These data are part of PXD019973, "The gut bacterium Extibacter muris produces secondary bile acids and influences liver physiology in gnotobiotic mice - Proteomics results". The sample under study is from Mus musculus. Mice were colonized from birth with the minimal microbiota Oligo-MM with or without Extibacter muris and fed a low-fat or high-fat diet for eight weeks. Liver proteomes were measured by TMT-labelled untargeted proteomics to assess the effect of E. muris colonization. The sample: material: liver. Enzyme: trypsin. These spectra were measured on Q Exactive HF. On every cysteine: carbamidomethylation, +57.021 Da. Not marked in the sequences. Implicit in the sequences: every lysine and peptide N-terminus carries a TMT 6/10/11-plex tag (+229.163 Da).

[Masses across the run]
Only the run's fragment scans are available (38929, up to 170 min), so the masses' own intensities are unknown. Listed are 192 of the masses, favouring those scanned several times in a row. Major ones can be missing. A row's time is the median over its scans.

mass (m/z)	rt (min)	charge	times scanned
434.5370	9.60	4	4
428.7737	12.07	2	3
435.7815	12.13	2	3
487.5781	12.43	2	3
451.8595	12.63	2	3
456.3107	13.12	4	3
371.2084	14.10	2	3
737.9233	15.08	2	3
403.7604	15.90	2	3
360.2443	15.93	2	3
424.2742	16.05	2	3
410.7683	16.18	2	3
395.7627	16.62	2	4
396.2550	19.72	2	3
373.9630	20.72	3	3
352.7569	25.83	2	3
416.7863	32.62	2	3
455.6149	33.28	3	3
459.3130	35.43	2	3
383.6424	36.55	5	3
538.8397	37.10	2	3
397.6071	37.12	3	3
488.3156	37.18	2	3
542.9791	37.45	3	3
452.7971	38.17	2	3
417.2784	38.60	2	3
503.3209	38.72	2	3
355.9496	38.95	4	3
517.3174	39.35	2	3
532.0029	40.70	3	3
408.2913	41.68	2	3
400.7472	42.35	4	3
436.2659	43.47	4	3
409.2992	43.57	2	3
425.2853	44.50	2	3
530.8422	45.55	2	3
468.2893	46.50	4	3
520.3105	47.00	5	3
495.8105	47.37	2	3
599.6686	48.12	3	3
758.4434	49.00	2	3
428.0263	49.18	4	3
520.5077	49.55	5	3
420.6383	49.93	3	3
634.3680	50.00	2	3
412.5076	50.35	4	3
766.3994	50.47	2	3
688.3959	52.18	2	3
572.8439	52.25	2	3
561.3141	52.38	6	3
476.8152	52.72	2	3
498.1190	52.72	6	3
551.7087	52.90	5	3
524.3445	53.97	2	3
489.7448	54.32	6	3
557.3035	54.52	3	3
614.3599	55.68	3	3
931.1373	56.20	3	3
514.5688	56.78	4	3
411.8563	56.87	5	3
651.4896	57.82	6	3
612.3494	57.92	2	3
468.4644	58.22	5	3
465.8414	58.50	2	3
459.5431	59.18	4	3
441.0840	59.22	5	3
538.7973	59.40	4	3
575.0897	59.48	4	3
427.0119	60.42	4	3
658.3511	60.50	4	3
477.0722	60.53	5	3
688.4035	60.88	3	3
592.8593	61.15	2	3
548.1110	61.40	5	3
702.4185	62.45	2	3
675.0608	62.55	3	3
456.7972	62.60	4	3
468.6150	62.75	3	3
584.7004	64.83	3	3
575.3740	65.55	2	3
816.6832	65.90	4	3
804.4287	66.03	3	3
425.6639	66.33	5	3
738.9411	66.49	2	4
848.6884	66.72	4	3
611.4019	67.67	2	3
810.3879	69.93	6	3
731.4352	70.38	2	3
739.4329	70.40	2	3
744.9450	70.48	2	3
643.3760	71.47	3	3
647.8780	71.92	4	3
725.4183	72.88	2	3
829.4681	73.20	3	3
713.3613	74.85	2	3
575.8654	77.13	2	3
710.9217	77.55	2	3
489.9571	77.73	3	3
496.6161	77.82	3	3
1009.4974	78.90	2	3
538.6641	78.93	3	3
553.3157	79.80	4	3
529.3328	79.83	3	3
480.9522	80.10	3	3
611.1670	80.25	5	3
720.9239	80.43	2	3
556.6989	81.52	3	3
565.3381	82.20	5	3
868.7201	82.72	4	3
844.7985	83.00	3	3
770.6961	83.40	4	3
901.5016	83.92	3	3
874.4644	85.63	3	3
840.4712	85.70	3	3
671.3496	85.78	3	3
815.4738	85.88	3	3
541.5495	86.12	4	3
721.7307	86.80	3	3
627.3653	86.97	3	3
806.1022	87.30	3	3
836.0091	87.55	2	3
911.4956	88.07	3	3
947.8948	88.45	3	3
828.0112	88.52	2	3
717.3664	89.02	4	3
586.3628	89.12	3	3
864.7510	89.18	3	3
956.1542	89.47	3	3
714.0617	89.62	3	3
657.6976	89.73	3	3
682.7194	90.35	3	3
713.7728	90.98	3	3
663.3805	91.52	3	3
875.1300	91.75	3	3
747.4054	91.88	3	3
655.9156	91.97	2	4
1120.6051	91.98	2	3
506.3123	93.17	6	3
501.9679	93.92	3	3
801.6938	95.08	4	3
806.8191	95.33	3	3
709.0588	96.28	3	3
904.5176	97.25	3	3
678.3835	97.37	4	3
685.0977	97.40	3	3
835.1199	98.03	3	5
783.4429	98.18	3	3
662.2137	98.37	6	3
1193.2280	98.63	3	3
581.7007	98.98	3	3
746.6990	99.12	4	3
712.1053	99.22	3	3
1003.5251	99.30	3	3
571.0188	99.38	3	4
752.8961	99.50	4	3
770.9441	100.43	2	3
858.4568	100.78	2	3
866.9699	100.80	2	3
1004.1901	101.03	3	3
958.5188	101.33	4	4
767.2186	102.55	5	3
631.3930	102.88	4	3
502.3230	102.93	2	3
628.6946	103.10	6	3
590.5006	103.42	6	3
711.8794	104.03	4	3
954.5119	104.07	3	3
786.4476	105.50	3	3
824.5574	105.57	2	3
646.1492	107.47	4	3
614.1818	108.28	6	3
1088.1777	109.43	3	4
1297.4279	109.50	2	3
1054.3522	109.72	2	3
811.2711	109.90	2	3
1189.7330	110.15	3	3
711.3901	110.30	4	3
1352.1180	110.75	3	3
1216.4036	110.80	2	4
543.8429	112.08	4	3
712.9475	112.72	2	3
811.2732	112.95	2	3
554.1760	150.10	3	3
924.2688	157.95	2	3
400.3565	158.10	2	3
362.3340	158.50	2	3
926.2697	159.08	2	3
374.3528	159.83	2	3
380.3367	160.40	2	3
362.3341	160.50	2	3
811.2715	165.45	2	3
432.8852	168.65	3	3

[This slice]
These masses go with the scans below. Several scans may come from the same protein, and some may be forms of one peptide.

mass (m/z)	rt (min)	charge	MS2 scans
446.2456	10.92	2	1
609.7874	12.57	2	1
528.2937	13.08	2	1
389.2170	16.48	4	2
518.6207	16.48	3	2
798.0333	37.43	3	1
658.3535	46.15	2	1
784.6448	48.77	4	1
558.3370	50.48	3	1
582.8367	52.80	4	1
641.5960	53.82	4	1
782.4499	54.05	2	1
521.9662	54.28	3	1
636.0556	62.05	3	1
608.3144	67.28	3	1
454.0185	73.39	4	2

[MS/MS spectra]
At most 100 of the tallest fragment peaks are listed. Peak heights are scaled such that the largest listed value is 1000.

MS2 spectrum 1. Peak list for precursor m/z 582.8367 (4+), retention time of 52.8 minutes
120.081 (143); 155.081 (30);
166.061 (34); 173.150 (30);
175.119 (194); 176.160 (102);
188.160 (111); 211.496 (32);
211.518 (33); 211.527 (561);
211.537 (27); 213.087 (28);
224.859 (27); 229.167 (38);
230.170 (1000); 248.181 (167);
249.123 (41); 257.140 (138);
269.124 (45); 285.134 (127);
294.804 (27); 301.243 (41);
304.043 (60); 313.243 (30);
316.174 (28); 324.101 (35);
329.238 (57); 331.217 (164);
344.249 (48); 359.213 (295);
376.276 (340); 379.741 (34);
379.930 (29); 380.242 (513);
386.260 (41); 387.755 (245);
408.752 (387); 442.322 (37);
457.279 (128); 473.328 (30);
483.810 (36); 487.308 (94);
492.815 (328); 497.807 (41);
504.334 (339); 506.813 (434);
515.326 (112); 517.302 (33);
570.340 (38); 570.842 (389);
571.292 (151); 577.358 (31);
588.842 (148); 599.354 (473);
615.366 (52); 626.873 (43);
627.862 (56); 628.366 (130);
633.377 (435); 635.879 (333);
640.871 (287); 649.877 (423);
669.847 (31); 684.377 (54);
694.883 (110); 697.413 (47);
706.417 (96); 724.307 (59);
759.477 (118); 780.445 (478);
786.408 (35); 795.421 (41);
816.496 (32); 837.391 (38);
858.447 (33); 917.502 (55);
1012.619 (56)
Candidate: KGDGPVQGTIHFEQK, confident
Source protein: Superoxide dismutase [Cu-Zn] (Sod1, P08228)
Marked peaks: 120.081 (Imm-F) | 155.081 (int(GP)) | 230.170 (intact tag) | 257.140 (int(HF-CO)) | 285.134 (int(HF)) | 376.276 (y_1) | 380.242 (b_3++) | 408.752 (b_4++) | 457.279 (b_5++) | 487.308 (y_2-NH3) | 497.807 (b_6-H2O++) | 504.334 (y_2) | 506.813 (b_6++) | 570.842 (b_7++) | 599.354 (b_8++) | 615.366 (y_3-H2O) | 633.377 (y_3) | 640.871 (b_9-H2O++) | 649.877 (b_9++) | 697.413 (b_10-H2O++) | 706.417 (b_10++) | 759.477 (b_3) | 780.445 (y_4) | 816.496 (b_4) | 917.502 (y_5) | 1012.619 (b_6)

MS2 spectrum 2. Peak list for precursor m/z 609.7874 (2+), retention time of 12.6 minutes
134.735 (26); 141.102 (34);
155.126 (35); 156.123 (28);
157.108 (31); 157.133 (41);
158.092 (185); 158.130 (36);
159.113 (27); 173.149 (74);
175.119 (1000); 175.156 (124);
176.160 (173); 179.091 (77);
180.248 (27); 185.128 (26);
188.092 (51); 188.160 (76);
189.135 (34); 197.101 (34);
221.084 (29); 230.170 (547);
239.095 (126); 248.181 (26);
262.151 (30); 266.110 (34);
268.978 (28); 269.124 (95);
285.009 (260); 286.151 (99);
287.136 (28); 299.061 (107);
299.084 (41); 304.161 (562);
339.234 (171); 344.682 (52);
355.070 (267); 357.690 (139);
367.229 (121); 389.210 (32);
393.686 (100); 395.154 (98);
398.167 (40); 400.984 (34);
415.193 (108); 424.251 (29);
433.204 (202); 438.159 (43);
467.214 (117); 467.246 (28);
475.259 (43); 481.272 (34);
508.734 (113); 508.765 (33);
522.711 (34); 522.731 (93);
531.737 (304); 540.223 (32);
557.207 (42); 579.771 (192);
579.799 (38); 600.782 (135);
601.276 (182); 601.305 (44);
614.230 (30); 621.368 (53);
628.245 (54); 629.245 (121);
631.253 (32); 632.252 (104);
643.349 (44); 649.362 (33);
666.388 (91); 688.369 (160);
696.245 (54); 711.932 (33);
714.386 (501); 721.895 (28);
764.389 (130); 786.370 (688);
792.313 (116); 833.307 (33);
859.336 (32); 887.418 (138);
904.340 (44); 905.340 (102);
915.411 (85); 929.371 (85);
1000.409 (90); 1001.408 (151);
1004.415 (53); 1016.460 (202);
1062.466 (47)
Candidate: HGGPADEER with a sodium ion in place of a proton (+21.982 Da); the site is not settled, fairly confident
Source protein: Superoxide dismutase [Cu-Zn] (Sod1, P08228)
Marked peaks: 157.108 (y_1-H2O) | 158.092 (y_1-NH3) | 175.119 (y_1) | 230.170 (intact tag) | 286.151 (y_2-H2O) | 287.136 (y_2-NH3) | 304.161 (y_2) | 339.234 (a_1) | 367.229 (b_1) | 393.686 (b_6++) | 398.167 (y_7++) | 415.193 (y_3-H2O) | 424.251 (b_2) | 433.204 (y_3) | 481.272 (b_3) | 522.731 (b_8++) | 600.782 (precursor-H2O++) | 601.276 (precursor-NH3++) | 621.368 (a_5) | 649.362 (b_5) | 786.370 (b_6) | 887.418 (a_7) | 915.411 (b_7)

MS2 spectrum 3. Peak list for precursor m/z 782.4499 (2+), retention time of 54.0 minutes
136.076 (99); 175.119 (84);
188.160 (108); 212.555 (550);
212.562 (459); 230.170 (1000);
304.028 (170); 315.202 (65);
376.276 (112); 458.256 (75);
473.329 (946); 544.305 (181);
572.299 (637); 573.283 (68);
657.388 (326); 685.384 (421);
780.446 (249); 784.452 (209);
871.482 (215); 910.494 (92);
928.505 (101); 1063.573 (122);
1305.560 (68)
Candidate: GGNNLVSGYPK, confident
Source protein: Hemopexin (Hpx, Q91X72)
Marked peaks: 136.076 (Imm-Y) | 230.170 (intact tag) | 376.276 (y_1) | 458.256 (b_3) | 473.329 (y_2) | 544.305 (a_4) | 572.299 (b_4) | 657.388 (a_5) | 685.384 (b_5) | 780.446 (y_5) | 784.452 (b_6) | 871.482 (b_7) | 910.494 (b_8-H2O) | 928.505 (b_8)

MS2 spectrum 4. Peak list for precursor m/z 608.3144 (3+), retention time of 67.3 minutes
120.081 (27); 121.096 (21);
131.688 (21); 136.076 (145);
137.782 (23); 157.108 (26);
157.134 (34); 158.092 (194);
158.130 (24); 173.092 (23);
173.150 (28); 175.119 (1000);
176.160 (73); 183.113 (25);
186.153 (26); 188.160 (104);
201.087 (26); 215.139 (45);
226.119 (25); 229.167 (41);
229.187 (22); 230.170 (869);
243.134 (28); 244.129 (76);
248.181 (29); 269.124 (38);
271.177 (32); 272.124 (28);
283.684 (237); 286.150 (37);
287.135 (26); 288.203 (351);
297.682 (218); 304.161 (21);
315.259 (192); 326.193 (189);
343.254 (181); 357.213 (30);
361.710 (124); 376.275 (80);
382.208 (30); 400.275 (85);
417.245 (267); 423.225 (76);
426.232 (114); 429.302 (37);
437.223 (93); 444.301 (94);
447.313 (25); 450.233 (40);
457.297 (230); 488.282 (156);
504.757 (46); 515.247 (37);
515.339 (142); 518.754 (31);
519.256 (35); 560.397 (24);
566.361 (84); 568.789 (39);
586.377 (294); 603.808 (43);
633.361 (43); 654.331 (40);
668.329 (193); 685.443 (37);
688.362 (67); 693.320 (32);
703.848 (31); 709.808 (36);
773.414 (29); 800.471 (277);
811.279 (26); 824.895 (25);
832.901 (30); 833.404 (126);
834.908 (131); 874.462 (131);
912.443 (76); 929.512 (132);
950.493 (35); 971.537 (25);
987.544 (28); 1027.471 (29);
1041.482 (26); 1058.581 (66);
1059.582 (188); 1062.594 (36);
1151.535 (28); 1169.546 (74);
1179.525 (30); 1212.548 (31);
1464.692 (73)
Candidate: IGGHGAEYVAEALER and a sodium ion in place of a proton (+21.982 Da), position not fixed by the fragments, fairly confident
Source protein: a variant or close relative of Hemoglobin subunit alpha (Hba, P01942)
Marked peaks: 136.076 (Imm-Y) | 157.108 (y_1-H2O) | 158.092 (y_1-NH3) | 173.092 (int(AE-CO)) | 175.119 (y_1) | 201.087 (int(AE)) | 215.139 (int(LE-CO)) | 230.170 (intact tag) | 243.134 (int(LE)) | 272.124 (int(AEA)) | 286.150 (y_2-H2O) | 287.135 (y_2-NH3) | 297.682 (b_4++) | 304.161 (y_2) | 315.259 (a_1) | 326.193 (b_5++) | 343.254 (b_1) | 361.710 (b_6++) | 400.275 (b_2) | 417.245 (y_3) | 429.302 (a_3) | 437.223 (b_7++) | 457.297 (b_3) | 488.282 (y_4) | 518.754 (b_8++) | 519.256 (b_8++ isotope) | 603.808 (b_10++) | 633.361 (b_5-H2O) | 668.329 (b_11++) | 688.362 (y_6) | 703.848 (b_12++) | 950.493 (y_8) | 1212.548 (y_11-NH3)

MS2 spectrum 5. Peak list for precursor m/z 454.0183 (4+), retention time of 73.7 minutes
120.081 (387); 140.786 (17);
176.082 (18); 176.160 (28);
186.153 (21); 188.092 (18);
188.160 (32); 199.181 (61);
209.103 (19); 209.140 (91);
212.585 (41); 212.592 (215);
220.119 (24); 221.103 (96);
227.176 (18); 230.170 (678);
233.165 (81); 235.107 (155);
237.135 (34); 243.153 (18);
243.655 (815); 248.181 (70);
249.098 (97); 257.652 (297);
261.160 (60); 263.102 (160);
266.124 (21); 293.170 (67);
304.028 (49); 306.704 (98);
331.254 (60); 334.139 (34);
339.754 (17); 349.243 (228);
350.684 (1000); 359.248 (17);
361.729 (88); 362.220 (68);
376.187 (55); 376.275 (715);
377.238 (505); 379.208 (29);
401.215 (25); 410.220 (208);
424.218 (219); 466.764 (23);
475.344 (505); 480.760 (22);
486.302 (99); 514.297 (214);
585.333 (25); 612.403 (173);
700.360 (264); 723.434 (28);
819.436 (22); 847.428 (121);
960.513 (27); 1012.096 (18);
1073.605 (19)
Candidate: FHADFLLQHVK, confident
Source protein: Serine hydrolase BPHL (Bphl, Q8R164)
Marked peaks: 120.081 (Imm-F) | 199.181 (int(LL-CO)) | 209.103 (int(HA)) | 209.140 (int(HV-CO)) | 227.176 (int(LL)) | 230.170 (intact tag) | 233.165 (int(FL-CO)) | 235.107 (int(DF-CO)) | 237.135 (int(HV)) | 257.652 (b_2++) | 261.160 (int(FL)) | 263.102 (int(DF)) | 266.124 (int(QH)) | 293.170 (b_3++) | 306.704 (y_3++) | 334.139 (int(ADF)) | 349.243 (a_1) | 350.684 (b_4++) | 359.248 (y_1-NH3) | 362.220 (y_4-NH3++) | 376.187 (int(DFL)) | 376.275 (y_1) | 377.238 (b_1) | 379.208 (int(LQH)) | 424.218 (b_5++) | 475.344 (y_2) | 480.760 (b_6++) | 486.302 (a_2) | 514.297 (b_2) | 585.333 (b_3) | 612.403 (y_3) | 700.360 (b_4) | 723.434 (y_4-NH3) | 819.436 (a_5) | 847.428 (b_5) | 960.513 (b_6) | 1073.605 (b_7)

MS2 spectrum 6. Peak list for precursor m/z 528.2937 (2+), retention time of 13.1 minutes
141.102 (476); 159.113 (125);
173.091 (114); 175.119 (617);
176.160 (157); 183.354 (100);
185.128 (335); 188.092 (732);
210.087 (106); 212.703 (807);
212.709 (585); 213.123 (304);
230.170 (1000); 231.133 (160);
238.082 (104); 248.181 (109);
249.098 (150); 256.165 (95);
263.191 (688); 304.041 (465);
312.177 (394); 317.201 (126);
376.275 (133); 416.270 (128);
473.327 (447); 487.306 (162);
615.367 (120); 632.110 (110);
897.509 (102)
Candidate: SVAQEHR, confident
Source protein: Cingulin-like protein 1 (Cgnl1, Q6AW69)
Marked peaks: 175.119 (y_1) | 230.170 (intact tag) | 312.177 (y_2) | 317.201 (b_1) | 416.270 (b_2) | 487.306 (b_3) | 615.367 (b_4)

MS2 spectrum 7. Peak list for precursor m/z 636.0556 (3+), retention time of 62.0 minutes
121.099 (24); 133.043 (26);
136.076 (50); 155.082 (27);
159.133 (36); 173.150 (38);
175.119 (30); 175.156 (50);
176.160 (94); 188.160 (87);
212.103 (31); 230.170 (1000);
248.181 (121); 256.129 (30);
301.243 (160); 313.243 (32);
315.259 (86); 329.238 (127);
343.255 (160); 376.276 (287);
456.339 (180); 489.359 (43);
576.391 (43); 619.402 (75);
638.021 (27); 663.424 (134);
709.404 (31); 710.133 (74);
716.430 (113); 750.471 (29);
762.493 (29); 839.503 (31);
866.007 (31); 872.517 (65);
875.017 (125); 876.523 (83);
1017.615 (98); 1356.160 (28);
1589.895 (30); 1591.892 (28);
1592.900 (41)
Candidate: LLYNRPGTVSSLK, confident
Source protein: Protein DEK (Dek, Q7TNV0)
Marked peaks: 136.076 (Imm-Y) | 230.170 (intact tag) | 256.129 (int(PGT)) | 315.259 (a_1) | 343.255 (b_1) | 376.276 (y_1) | 456.339 (b_2) | 489.359 (y_2) | 576.391 (y_3) | 619.402 (b_3) | 663.424 (y_4) | 709.404 (b_11++) | 762.493 (y_5) | 872.517 (b_5-NH3) | 1017.615 (y_8)

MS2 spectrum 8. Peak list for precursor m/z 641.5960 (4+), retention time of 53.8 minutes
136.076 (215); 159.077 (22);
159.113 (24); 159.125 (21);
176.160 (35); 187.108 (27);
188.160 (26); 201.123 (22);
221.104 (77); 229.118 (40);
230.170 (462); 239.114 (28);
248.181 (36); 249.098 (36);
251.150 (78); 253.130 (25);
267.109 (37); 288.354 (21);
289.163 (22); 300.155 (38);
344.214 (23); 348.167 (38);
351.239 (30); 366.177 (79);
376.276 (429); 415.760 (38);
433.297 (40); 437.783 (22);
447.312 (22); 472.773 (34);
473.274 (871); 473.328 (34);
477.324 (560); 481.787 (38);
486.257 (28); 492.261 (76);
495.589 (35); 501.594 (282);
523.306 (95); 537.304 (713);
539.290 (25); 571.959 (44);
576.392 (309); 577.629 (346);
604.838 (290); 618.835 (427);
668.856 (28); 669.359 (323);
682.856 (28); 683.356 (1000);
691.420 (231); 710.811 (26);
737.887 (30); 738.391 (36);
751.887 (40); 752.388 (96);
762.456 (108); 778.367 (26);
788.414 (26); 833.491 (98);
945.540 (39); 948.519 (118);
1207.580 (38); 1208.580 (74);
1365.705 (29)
Candidate: NKEDQYEHLDAADVTK, confident
Source protein: Heat shock 70 kDa protein 4 (Hspa4, Q61316)
Marked peaks: 136.076 (Imm-Y) | 201.123 (int(VT)) | 229.118 (int(LD)) | 230.170 (intact tag) | 239.114 (int(EH-CO)) | 249.098 (int(EH-H2O)) | 251.150 (int(HL)) | 267.109 (int(EH)) | 300.155 (int(LDA)) | 344.214 (b_1) | 351.239 (b_2++) | 366.177 (int(HLD)) | 376.276 (y_1) | 415.760 (b_3++) | 473.274 (b_4++) | 477.324 (y_2) | 501.594 (b_8+++) | 537.304 (b_5++) | 539.290 (b_9+++) | 576.392 (y_3) | 577.629 (b_10+++) | 618.835 (b_6++) | 683.356 (b_7++) | 691.420 (y_4) | 751.887 (b_8++) | 762.456 (y_5) | 833.491 (y_6) | 945.540 (b_4) | 948.519 (y_7) | 1365.705 (b_7)

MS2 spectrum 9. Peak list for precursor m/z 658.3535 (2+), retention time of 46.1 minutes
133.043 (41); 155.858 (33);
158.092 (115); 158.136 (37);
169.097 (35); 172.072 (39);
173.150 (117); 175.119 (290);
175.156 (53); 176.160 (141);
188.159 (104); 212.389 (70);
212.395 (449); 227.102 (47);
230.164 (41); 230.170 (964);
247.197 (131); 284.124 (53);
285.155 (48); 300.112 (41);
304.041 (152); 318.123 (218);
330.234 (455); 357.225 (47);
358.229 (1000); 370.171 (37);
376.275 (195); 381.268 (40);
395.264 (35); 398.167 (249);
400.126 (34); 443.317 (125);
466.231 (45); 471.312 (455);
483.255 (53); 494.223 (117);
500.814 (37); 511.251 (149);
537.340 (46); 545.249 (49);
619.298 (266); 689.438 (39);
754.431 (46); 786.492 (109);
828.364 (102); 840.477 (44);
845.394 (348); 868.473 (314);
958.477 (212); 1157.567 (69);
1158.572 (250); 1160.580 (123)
Candidate: QLPEGNICR, confident
Source protein: Serine hydrolase BPHL (Bphl, Q8R164)
Marked peaks: 133.043 (Imm-C(cam)) | 158.092 (y_1-NH3) | 172.072 (int(GN)) | 175.119 (y_1) | 227.102 (int(PE)) | 230.170 (intact tag) | 284.124 (int(PEG)) | 285.155 (int(GNI)) | 318.123 (y_2-NH3) | 330.234 (a_1) | 358.229 (b_1) | 398.167 (int(PEGN)) | 443.317 (a_2) | 471.312 (b_2) | 511.251 (int(PEGNI)) | 545.249 (y_4-NH3) | 619.298 (y_5) | 754.431 (b_5) | 828.364 (y_7-NH3) | 840.477 (a_6) | 845.394 (y_7) | 868.473 (b_6) | 958.477 (y_8)

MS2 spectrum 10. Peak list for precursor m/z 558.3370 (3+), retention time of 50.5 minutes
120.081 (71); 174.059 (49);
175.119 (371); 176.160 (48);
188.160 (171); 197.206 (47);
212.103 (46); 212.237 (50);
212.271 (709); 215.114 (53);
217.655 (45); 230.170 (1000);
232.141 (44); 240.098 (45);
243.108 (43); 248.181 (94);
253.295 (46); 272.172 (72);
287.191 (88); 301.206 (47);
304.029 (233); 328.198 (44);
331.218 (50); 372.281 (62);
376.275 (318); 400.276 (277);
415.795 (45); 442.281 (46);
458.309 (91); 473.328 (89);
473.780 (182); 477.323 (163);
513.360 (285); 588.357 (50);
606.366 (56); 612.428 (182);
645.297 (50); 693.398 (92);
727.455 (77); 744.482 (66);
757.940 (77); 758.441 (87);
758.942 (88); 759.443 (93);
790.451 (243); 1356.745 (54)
Candidate: GLLVDRPSETK, confident
Source protein: Apoptotic chromatin condensation inducer in the nucleus (Acin1, Q9JIX8)
Marked peaks: 230.170 (intact tag) | 287.191 (b_1) | 372.281 (a_2) | 376.275 (y_1) | 400.276 (b_2) | 442.281 (b_6++) | 473.780 (y_6++) | 477.323 (y_2) | 513.360 (b_3) | 588.357 (y_3-H2O) | 606.366 (y_3) | 612.428 (b_4) | 693.398 (y_4) | 727.455 (b_5) | 790.451 (y_5)

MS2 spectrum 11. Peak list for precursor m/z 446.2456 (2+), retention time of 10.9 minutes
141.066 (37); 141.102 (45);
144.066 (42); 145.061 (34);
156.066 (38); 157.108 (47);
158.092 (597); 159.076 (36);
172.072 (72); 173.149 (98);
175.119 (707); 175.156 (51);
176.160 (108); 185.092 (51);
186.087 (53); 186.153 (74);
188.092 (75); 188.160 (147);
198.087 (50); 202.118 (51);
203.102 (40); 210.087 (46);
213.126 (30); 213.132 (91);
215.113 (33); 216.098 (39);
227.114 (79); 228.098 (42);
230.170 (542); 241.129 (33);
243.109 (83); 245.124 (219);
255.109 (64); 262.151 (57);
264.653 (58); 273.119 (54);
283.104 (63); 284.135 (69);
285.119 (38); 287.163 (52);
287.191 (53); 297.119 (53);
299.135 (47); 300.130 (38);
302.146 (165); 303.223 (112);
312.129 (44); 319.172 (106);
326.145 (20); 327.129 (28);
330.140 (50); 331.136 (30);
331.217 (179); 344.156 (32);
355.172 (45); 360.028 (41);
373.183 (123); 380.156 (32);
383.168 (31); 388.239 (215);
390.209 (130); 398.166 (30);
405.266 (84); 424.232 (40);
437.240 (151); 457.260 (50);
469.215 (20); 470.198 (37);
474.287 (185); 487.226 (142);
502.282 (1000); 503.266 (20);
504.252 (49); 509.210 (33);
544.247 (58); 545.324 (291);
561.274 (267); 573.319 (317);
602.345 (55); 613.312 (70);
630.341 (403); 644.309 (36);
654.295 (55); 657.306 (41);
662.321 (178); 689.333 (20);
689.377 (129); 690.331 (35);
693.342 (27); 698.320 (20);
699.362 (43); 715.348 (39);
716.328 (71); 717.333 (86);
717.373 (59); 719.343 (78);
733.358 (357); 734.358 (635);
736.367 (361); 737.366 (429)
Candidate: TGNAGSR, confident
Source protein: Superoxide dismutase [Cu-Zn] (Sod1, P08228)
Marked peaks: 145.061 (int(GS)) | 157.108 (y_1-H2O) | 158.092 (y_1-NH3) | 172.072 (int(GN)) | 175.119 (y_1) | 186.087 (int(NA)) | 198.087 (int(AGS-H2O)) | 216.098 (int(AGS)) | 230.170 (intact tag) | 243.109 (int(GNA)) | 245.124 (y_2-NH3) | 262.151 (y_2) | 300.130 (int(GNAG)) | 302.146 (y_3-NH3) | 303.223 (a_1) | 319.172 (y_3) | 330.140 (int(NAGS)) | 331.217 (b_1) | 373.183 (y_4-NH3) | 388.239 (b_2) | 390.209 (y_4) | 437.240 (precursor-H2O++) | 474.287 (a_3) | 487.226 (y_5-NH3) | 502.282 (b_3) | 504.252 (y_5) | 544.247 (y_6-NH3) | 545.324 (a_4) | 561.274 (y_6) | 573.319 (b_4) | 602.345 (a_5) | 613.312 (b_5-NH3) | 630.341 (b_5) | 689.377 (a_6) | 699.362 (b_6-H2O) | 717.373 (b_6)

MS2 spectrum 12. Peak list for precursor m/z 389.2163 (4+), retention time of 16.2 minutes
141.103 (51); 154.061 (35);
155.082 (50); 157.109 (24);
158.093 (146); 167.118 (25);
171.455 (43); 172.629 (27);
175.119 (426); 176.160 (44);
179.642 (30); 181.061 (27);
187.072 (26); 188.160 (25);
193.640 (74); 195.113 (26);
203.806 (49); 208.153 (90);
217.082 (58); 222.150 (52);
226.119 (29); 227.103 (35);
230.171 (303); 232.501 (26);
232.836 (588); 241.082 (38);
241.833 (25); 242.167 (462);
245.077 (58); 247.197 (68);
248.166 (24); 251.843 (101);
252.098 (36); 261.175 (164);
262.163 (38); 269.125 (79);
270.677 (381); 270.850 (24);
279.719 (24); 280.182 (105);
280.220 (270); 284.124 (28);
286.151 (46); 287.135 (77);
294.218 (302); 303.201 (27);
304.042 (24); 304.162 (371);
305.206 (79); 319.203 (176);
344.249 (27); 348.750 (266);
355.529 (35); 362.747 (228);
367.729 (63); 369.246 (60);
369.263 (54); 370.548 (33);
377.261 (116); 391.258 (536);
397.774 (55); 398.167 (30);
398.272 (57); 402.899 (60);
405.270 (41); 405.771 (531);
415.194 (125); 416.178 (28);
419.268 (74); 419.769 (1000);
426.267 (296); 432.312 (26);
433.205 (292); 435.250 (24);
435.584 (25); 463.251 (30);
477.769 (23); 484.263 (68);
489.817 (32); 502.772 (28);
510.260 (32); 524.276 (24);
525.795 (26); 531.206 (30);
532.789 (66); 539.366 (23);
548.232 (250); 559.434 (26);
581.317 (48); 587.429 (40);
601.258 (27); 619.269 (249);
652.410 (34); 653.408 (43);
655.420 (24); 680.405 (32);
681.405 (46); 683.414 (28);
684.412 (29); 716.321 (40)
Compared with scan 2, this peptide measures about 335.28 Da heavier. The peaks in common include that scan's y_1, y_2 and y_3.
Candidate: KHGGPADEER, confident
Source protein: Superoxide dismutase [Cu-Zn] (Sod1, P08228)
Marked peaks: 155.082 (int(GP)) | 157.109 (y_1-H2O) | 158.093 (y_1-NH3) | 175.119 (y_1) | 187.072 (int(AD)) | 217.082 (int(DE-CO)) | 226.119 (int(GPA)) | 230.171 (intact tag) | 242.167 (b_2+++) | 245.077 (int(DE)) | 261.175 (b_3+++) | 280.182 (b_4+++) | 284.124 (int(PAD)) | 286.151 (y_2-H2O) | 287.135 (y_2-NH3) | 294.218 (b_1++) | 304.162 (y_2) | 362.747 (b_2++) | 391.258 (b_3++) | 415.194 (y_3-H2O) | 416.178 (y_3-NH3) | 419.769 (b_4++) | 433.205 (y_3) | 531.206 (y_4-NH3) | 548.232 (y_4) | 559.434 (a_1) | 587.429 (b_1) | 601.258 (y_5-H2O) | 619.269 (y_5) | 716.321 (y_6)

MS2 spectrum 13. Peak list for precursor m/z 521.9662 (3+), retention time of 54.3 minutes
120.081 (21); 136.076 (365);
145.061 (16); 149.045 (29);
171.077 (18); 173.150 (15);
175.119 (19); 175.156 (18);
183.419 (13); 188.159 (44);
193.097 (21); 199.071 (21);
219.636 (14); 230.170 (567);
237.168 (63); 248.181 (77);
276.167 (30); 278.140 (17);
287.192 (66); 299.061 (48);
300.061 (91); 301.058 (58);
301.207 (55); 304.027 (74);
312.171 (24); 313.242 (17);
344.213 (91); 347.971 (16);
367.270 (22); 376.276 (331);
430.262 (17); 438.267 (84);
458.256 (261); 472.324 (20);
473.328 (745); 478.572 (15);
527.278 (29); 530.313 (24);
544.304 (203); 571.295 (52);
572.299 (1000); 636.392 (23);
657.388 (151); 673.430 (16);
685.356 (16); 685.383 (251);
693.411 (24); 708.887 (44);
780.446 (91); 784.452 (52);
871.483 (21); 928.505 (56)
Same neutral mass as scan 3, at another charge and at about the same time. Shared peaks include scan 3's b_4, b_5, b_6, b_7, b_8, y_1, y_2 and y_5.
Candidate: GGNNLVSGYPK, confident
Source protein: Hemopexin (Hpx, Q91X72)
Marked peaks: 136.076 (Imm-Y) | 145.061 (int(SG)) | 230.170 (intact tag) | 237.168 (y_2++) | 287.192 (b_1) | 344.213 (b_2) | 376.276 (y_1) | 430.262 (a_3) | 458.256 (b_3) | 473.328 (y_2) | 544.304 (a_4) | 572.299 (b_4) | 636.392 (y_3) | 657.388 (a_5) | 685.383 (b_5) | 693.411 (y_4) | 780.446 (y_5) | 784.452 (b_6) | 871.483 (b_7) | 928.505 (b_8)

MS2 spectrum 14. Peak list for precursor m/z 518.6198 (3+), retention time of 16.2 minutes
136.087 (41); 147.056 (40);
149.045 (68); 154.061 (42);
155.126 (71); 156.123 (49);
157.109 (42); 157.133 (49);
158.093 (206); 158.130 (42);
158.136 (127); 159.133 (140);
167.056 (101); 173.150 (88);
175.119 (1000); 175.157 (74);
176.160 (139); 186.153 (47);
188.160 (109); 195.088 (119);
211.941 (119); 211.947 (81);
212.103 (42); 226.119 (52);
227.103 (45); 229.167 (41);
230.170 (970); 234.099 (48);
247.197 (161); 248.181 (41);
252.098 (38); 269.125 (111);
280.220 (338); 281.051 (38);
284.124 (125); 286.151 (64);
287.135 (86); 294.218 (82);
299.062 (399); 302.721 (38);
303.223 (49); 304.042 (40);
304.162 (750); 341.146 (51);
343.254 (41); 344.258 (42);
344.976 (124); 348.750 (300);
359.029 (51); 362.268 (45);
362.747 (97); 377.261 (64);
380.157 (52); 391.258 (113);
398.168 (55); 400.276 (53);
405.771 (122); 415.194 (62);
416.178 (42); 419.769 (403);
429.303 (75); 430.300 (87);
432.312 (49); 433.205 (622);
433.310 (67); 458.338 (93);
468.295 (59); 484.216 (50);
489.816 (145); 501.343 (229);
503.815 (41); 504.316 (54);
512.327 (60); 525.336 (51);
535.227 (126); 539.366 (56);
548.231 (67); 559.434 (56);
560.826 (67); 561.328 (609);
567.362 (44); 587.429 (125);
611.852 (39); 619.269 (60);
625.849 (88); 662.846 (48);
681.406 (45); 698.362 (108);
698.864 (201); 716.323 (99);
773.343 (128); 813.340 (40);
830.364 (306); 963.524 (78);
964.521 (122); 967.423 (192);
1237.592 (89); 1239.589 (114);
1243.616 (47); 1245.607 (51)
Same neutral mass as scan 12, at another charge and at about the same time. The peaks in common include that scan's b_3++, b_4++, y_1, y_2, y_3, y_4, y_5 and y_6.
Candidate: KHGGPADEER, confident
Source protein: Superoxide dismutase [Cu-Zn] (Sod1, P08228)
Marked peaks: 157.109 (y_1-H2O) | 158.093 (y_1-NH3) | 175.119 (y_1) | 195.088 (int(HG)) | 212.103 (int(GGP)) | 226.119 (int(GPA)) | 230.170 (intact tag) | 284.124 (int(PAD)) | 286.151 (y_2-H2O) | 287.135 (y_2-NH3) | 294.218 (b_1++) | 304.162 (y_2) | 341.146 (int(GPAD)) | 362.747 (b_2++) | 391.258 (b_3++) | 415.194 (y_3-H2O) | 416.178 (y_3-NH3) | 419.769 (b_4++) | 433.205 (y_3) | 468.295 (b_5++) | 484.216 (y_9++) | 503.815 (b_6++) | 548.231 (y_4) | 559.434 (a_1) | 561.328 (b_7++) | 587.429 (b_1) | 619.269 (y_5) | 625.849 (b_8++) | 716.323 (y_6) | 773.343 (y_7) | 813.340 (y_8-NH3) | 830.364 (y_8) | 967.423 (y_9)

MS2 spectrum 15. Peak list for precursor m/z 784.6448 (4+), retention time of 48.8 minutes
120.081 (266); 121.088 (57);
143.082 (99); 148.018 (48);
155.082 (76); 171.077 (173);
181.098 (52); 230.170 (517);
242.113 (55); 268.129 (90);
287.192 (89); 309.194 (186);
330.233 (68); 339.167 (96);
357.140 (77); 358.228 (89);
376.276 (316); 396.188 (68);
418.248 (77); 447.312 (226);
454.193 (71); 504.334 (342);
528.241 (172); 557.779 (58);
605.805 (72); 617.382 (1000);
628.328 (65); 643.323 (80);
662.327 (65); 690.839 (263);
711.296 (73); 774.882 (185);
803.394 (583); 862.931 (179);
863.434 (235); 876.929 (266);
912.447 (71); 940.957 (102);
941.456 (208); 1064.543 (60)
Candidate: GAP[Oxidation]GDRGEAGPP[Oxidation]GPAGFAGPP[Oxidation]GADGQP[Oxidation]GAK, leaning
Source protein: Collagen alpha-1(I) chain (Col1a1, P11087), if the peptide is right
Marked peaks: 120.081 (Imm-F) | 143.082 (int(P[Oxidation]G-CO)) | 155.082 (int(GP)) | 171.077 (int(P[Oxidation]G)) | 230.170 (intact tag) | 242.113 (int(QP[Oxidation])) | 268.129 (int(GPP[Oxidation])) | 287.192 (b_1) | 309.194 (y_4++) | 330.233 (a_2) | 339.167 (int(AGPP[Oxidation])) | 357.140 (int(AP[Oxidation]GD)) | 358.228 (b_2) | 376.276 (y_1) | 396.188 (int(P[Oxidation]GPAG)) | 447.312 (y_2) | 454.193 (int(PP[Oxidation]GAD)) | 504.334 (y_3) | 605.805 (b_11++) | 617.382 (y_4) | 628.328 (y_11++) | 643.323 (b_5) | 662.327 (b_12++) | 690.839 (b_13++) | 774.882 (b_15++) | 803.394 (b_16++) | 876.929 (b_17++) | 912.447 (b_18++) | 940.957 (b_19++) | 941.456 (b_19++ isotope)

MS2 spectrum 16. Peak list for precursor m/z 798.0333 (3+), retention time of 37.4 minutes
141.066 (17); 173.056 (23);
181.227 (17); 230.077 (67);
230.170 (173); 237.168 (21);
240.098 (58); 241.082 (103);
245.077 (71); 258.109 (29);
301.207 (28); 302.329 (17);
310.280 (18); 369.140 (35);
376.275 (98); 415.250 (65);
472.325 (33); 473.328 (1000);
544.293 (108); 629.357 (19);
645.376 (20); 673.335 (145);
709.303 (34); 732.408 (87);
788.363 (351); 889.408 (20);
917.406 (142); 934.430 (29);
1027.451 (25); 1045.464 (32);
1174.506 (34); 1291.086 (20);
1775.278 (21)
Candidate: ANEEDEQEEGGDGASGDPK, confident
Source protein: 28 kDa heat- and acid-stable phosphoprotein (Pdap1, Q3UHX2)
Marked peaks: 173.056 (int(GD)) | 230.077 (int(GGD)) | 230.170 (intact tag) | 237.168 (y_2++) | 240.098 (int(EQ-H2O)) | 245.077 (int(ED)) | 258.109 (int(EQ)) | 301.207 (b_1) | 376.275 (y_1) | 415.250 (b_2) | 473.328 (y_2) | 544.293 (b_3) | 645.376 (y_4) | 673.335 (b_4) | 732.408 (y_5) | 788.363 (b_5) | 889.408 (a_6) | 917.406 (b_6) | 1027.451 (b_7-H2O) | 1045.464 (b_7) | 1174.506 (b_8)

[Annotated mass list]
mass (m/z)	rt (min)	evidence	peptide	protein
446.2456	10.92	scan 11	TGNAGSR	Sod1
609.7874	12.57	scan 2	HGGPADEER + a sodium ion in place of a proton (+21.982 Da) (site open)	Sod1
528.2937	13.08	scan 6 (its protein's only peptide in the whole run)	SVAQEHR	Cgnl1 (rests on one peptide)
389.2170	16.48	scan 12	KHGGPADEER	Sod1
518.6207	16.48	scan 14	KHGGPADEER	Sod1
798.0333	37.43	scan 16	ANEEDEQEEGGDGASGDPK	Pdap1
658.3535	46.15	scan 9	QLPEGNICR	Bphl
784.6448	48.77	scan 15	GAP[Oxidation]GDRGEAGPP[Oxidation]GPAGFAGPP[Oxidation]GADGQP[Oxidation]GAK (uncertain)	Col1a1, if the peptide is right
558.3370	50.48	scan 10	GLLVDRPSETK	Acin1
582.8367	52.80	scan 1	KGDGPVQGTIHFEQK	Sod1
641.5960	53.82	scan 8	NKEDQYEHLDAADVTK	Hspa4
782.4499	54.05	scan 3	GGNNLVSGYPK	Hpx
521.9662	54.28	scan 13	GGNNLVSGYPK	Hpx
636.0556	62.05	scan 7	LLYNRPGTVSSLK	Dek
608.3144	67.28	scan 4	IGGHGAEYVAEALER with a sodium ion in place of a proton (+21.982 Da) (unlocalised)	a variant or close relative of Hba
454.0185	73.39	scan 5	FHADFLLQHVK	Bphl

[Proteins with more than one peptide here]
- Scans 1, 2, 11, 12 and 14: 4 peptides of Superoxide dismutase [Cu-Zn] (Sod1, P08228). These scans cover residues 10-24, 71-80 and 138-144 of its 154 residues.
- Scans 5 and 9: 2 peptides of Serine hydrolase BPHL (Bphl, Q8R164). These scans cover residues 218-226 and 250-260 of its 291 residues.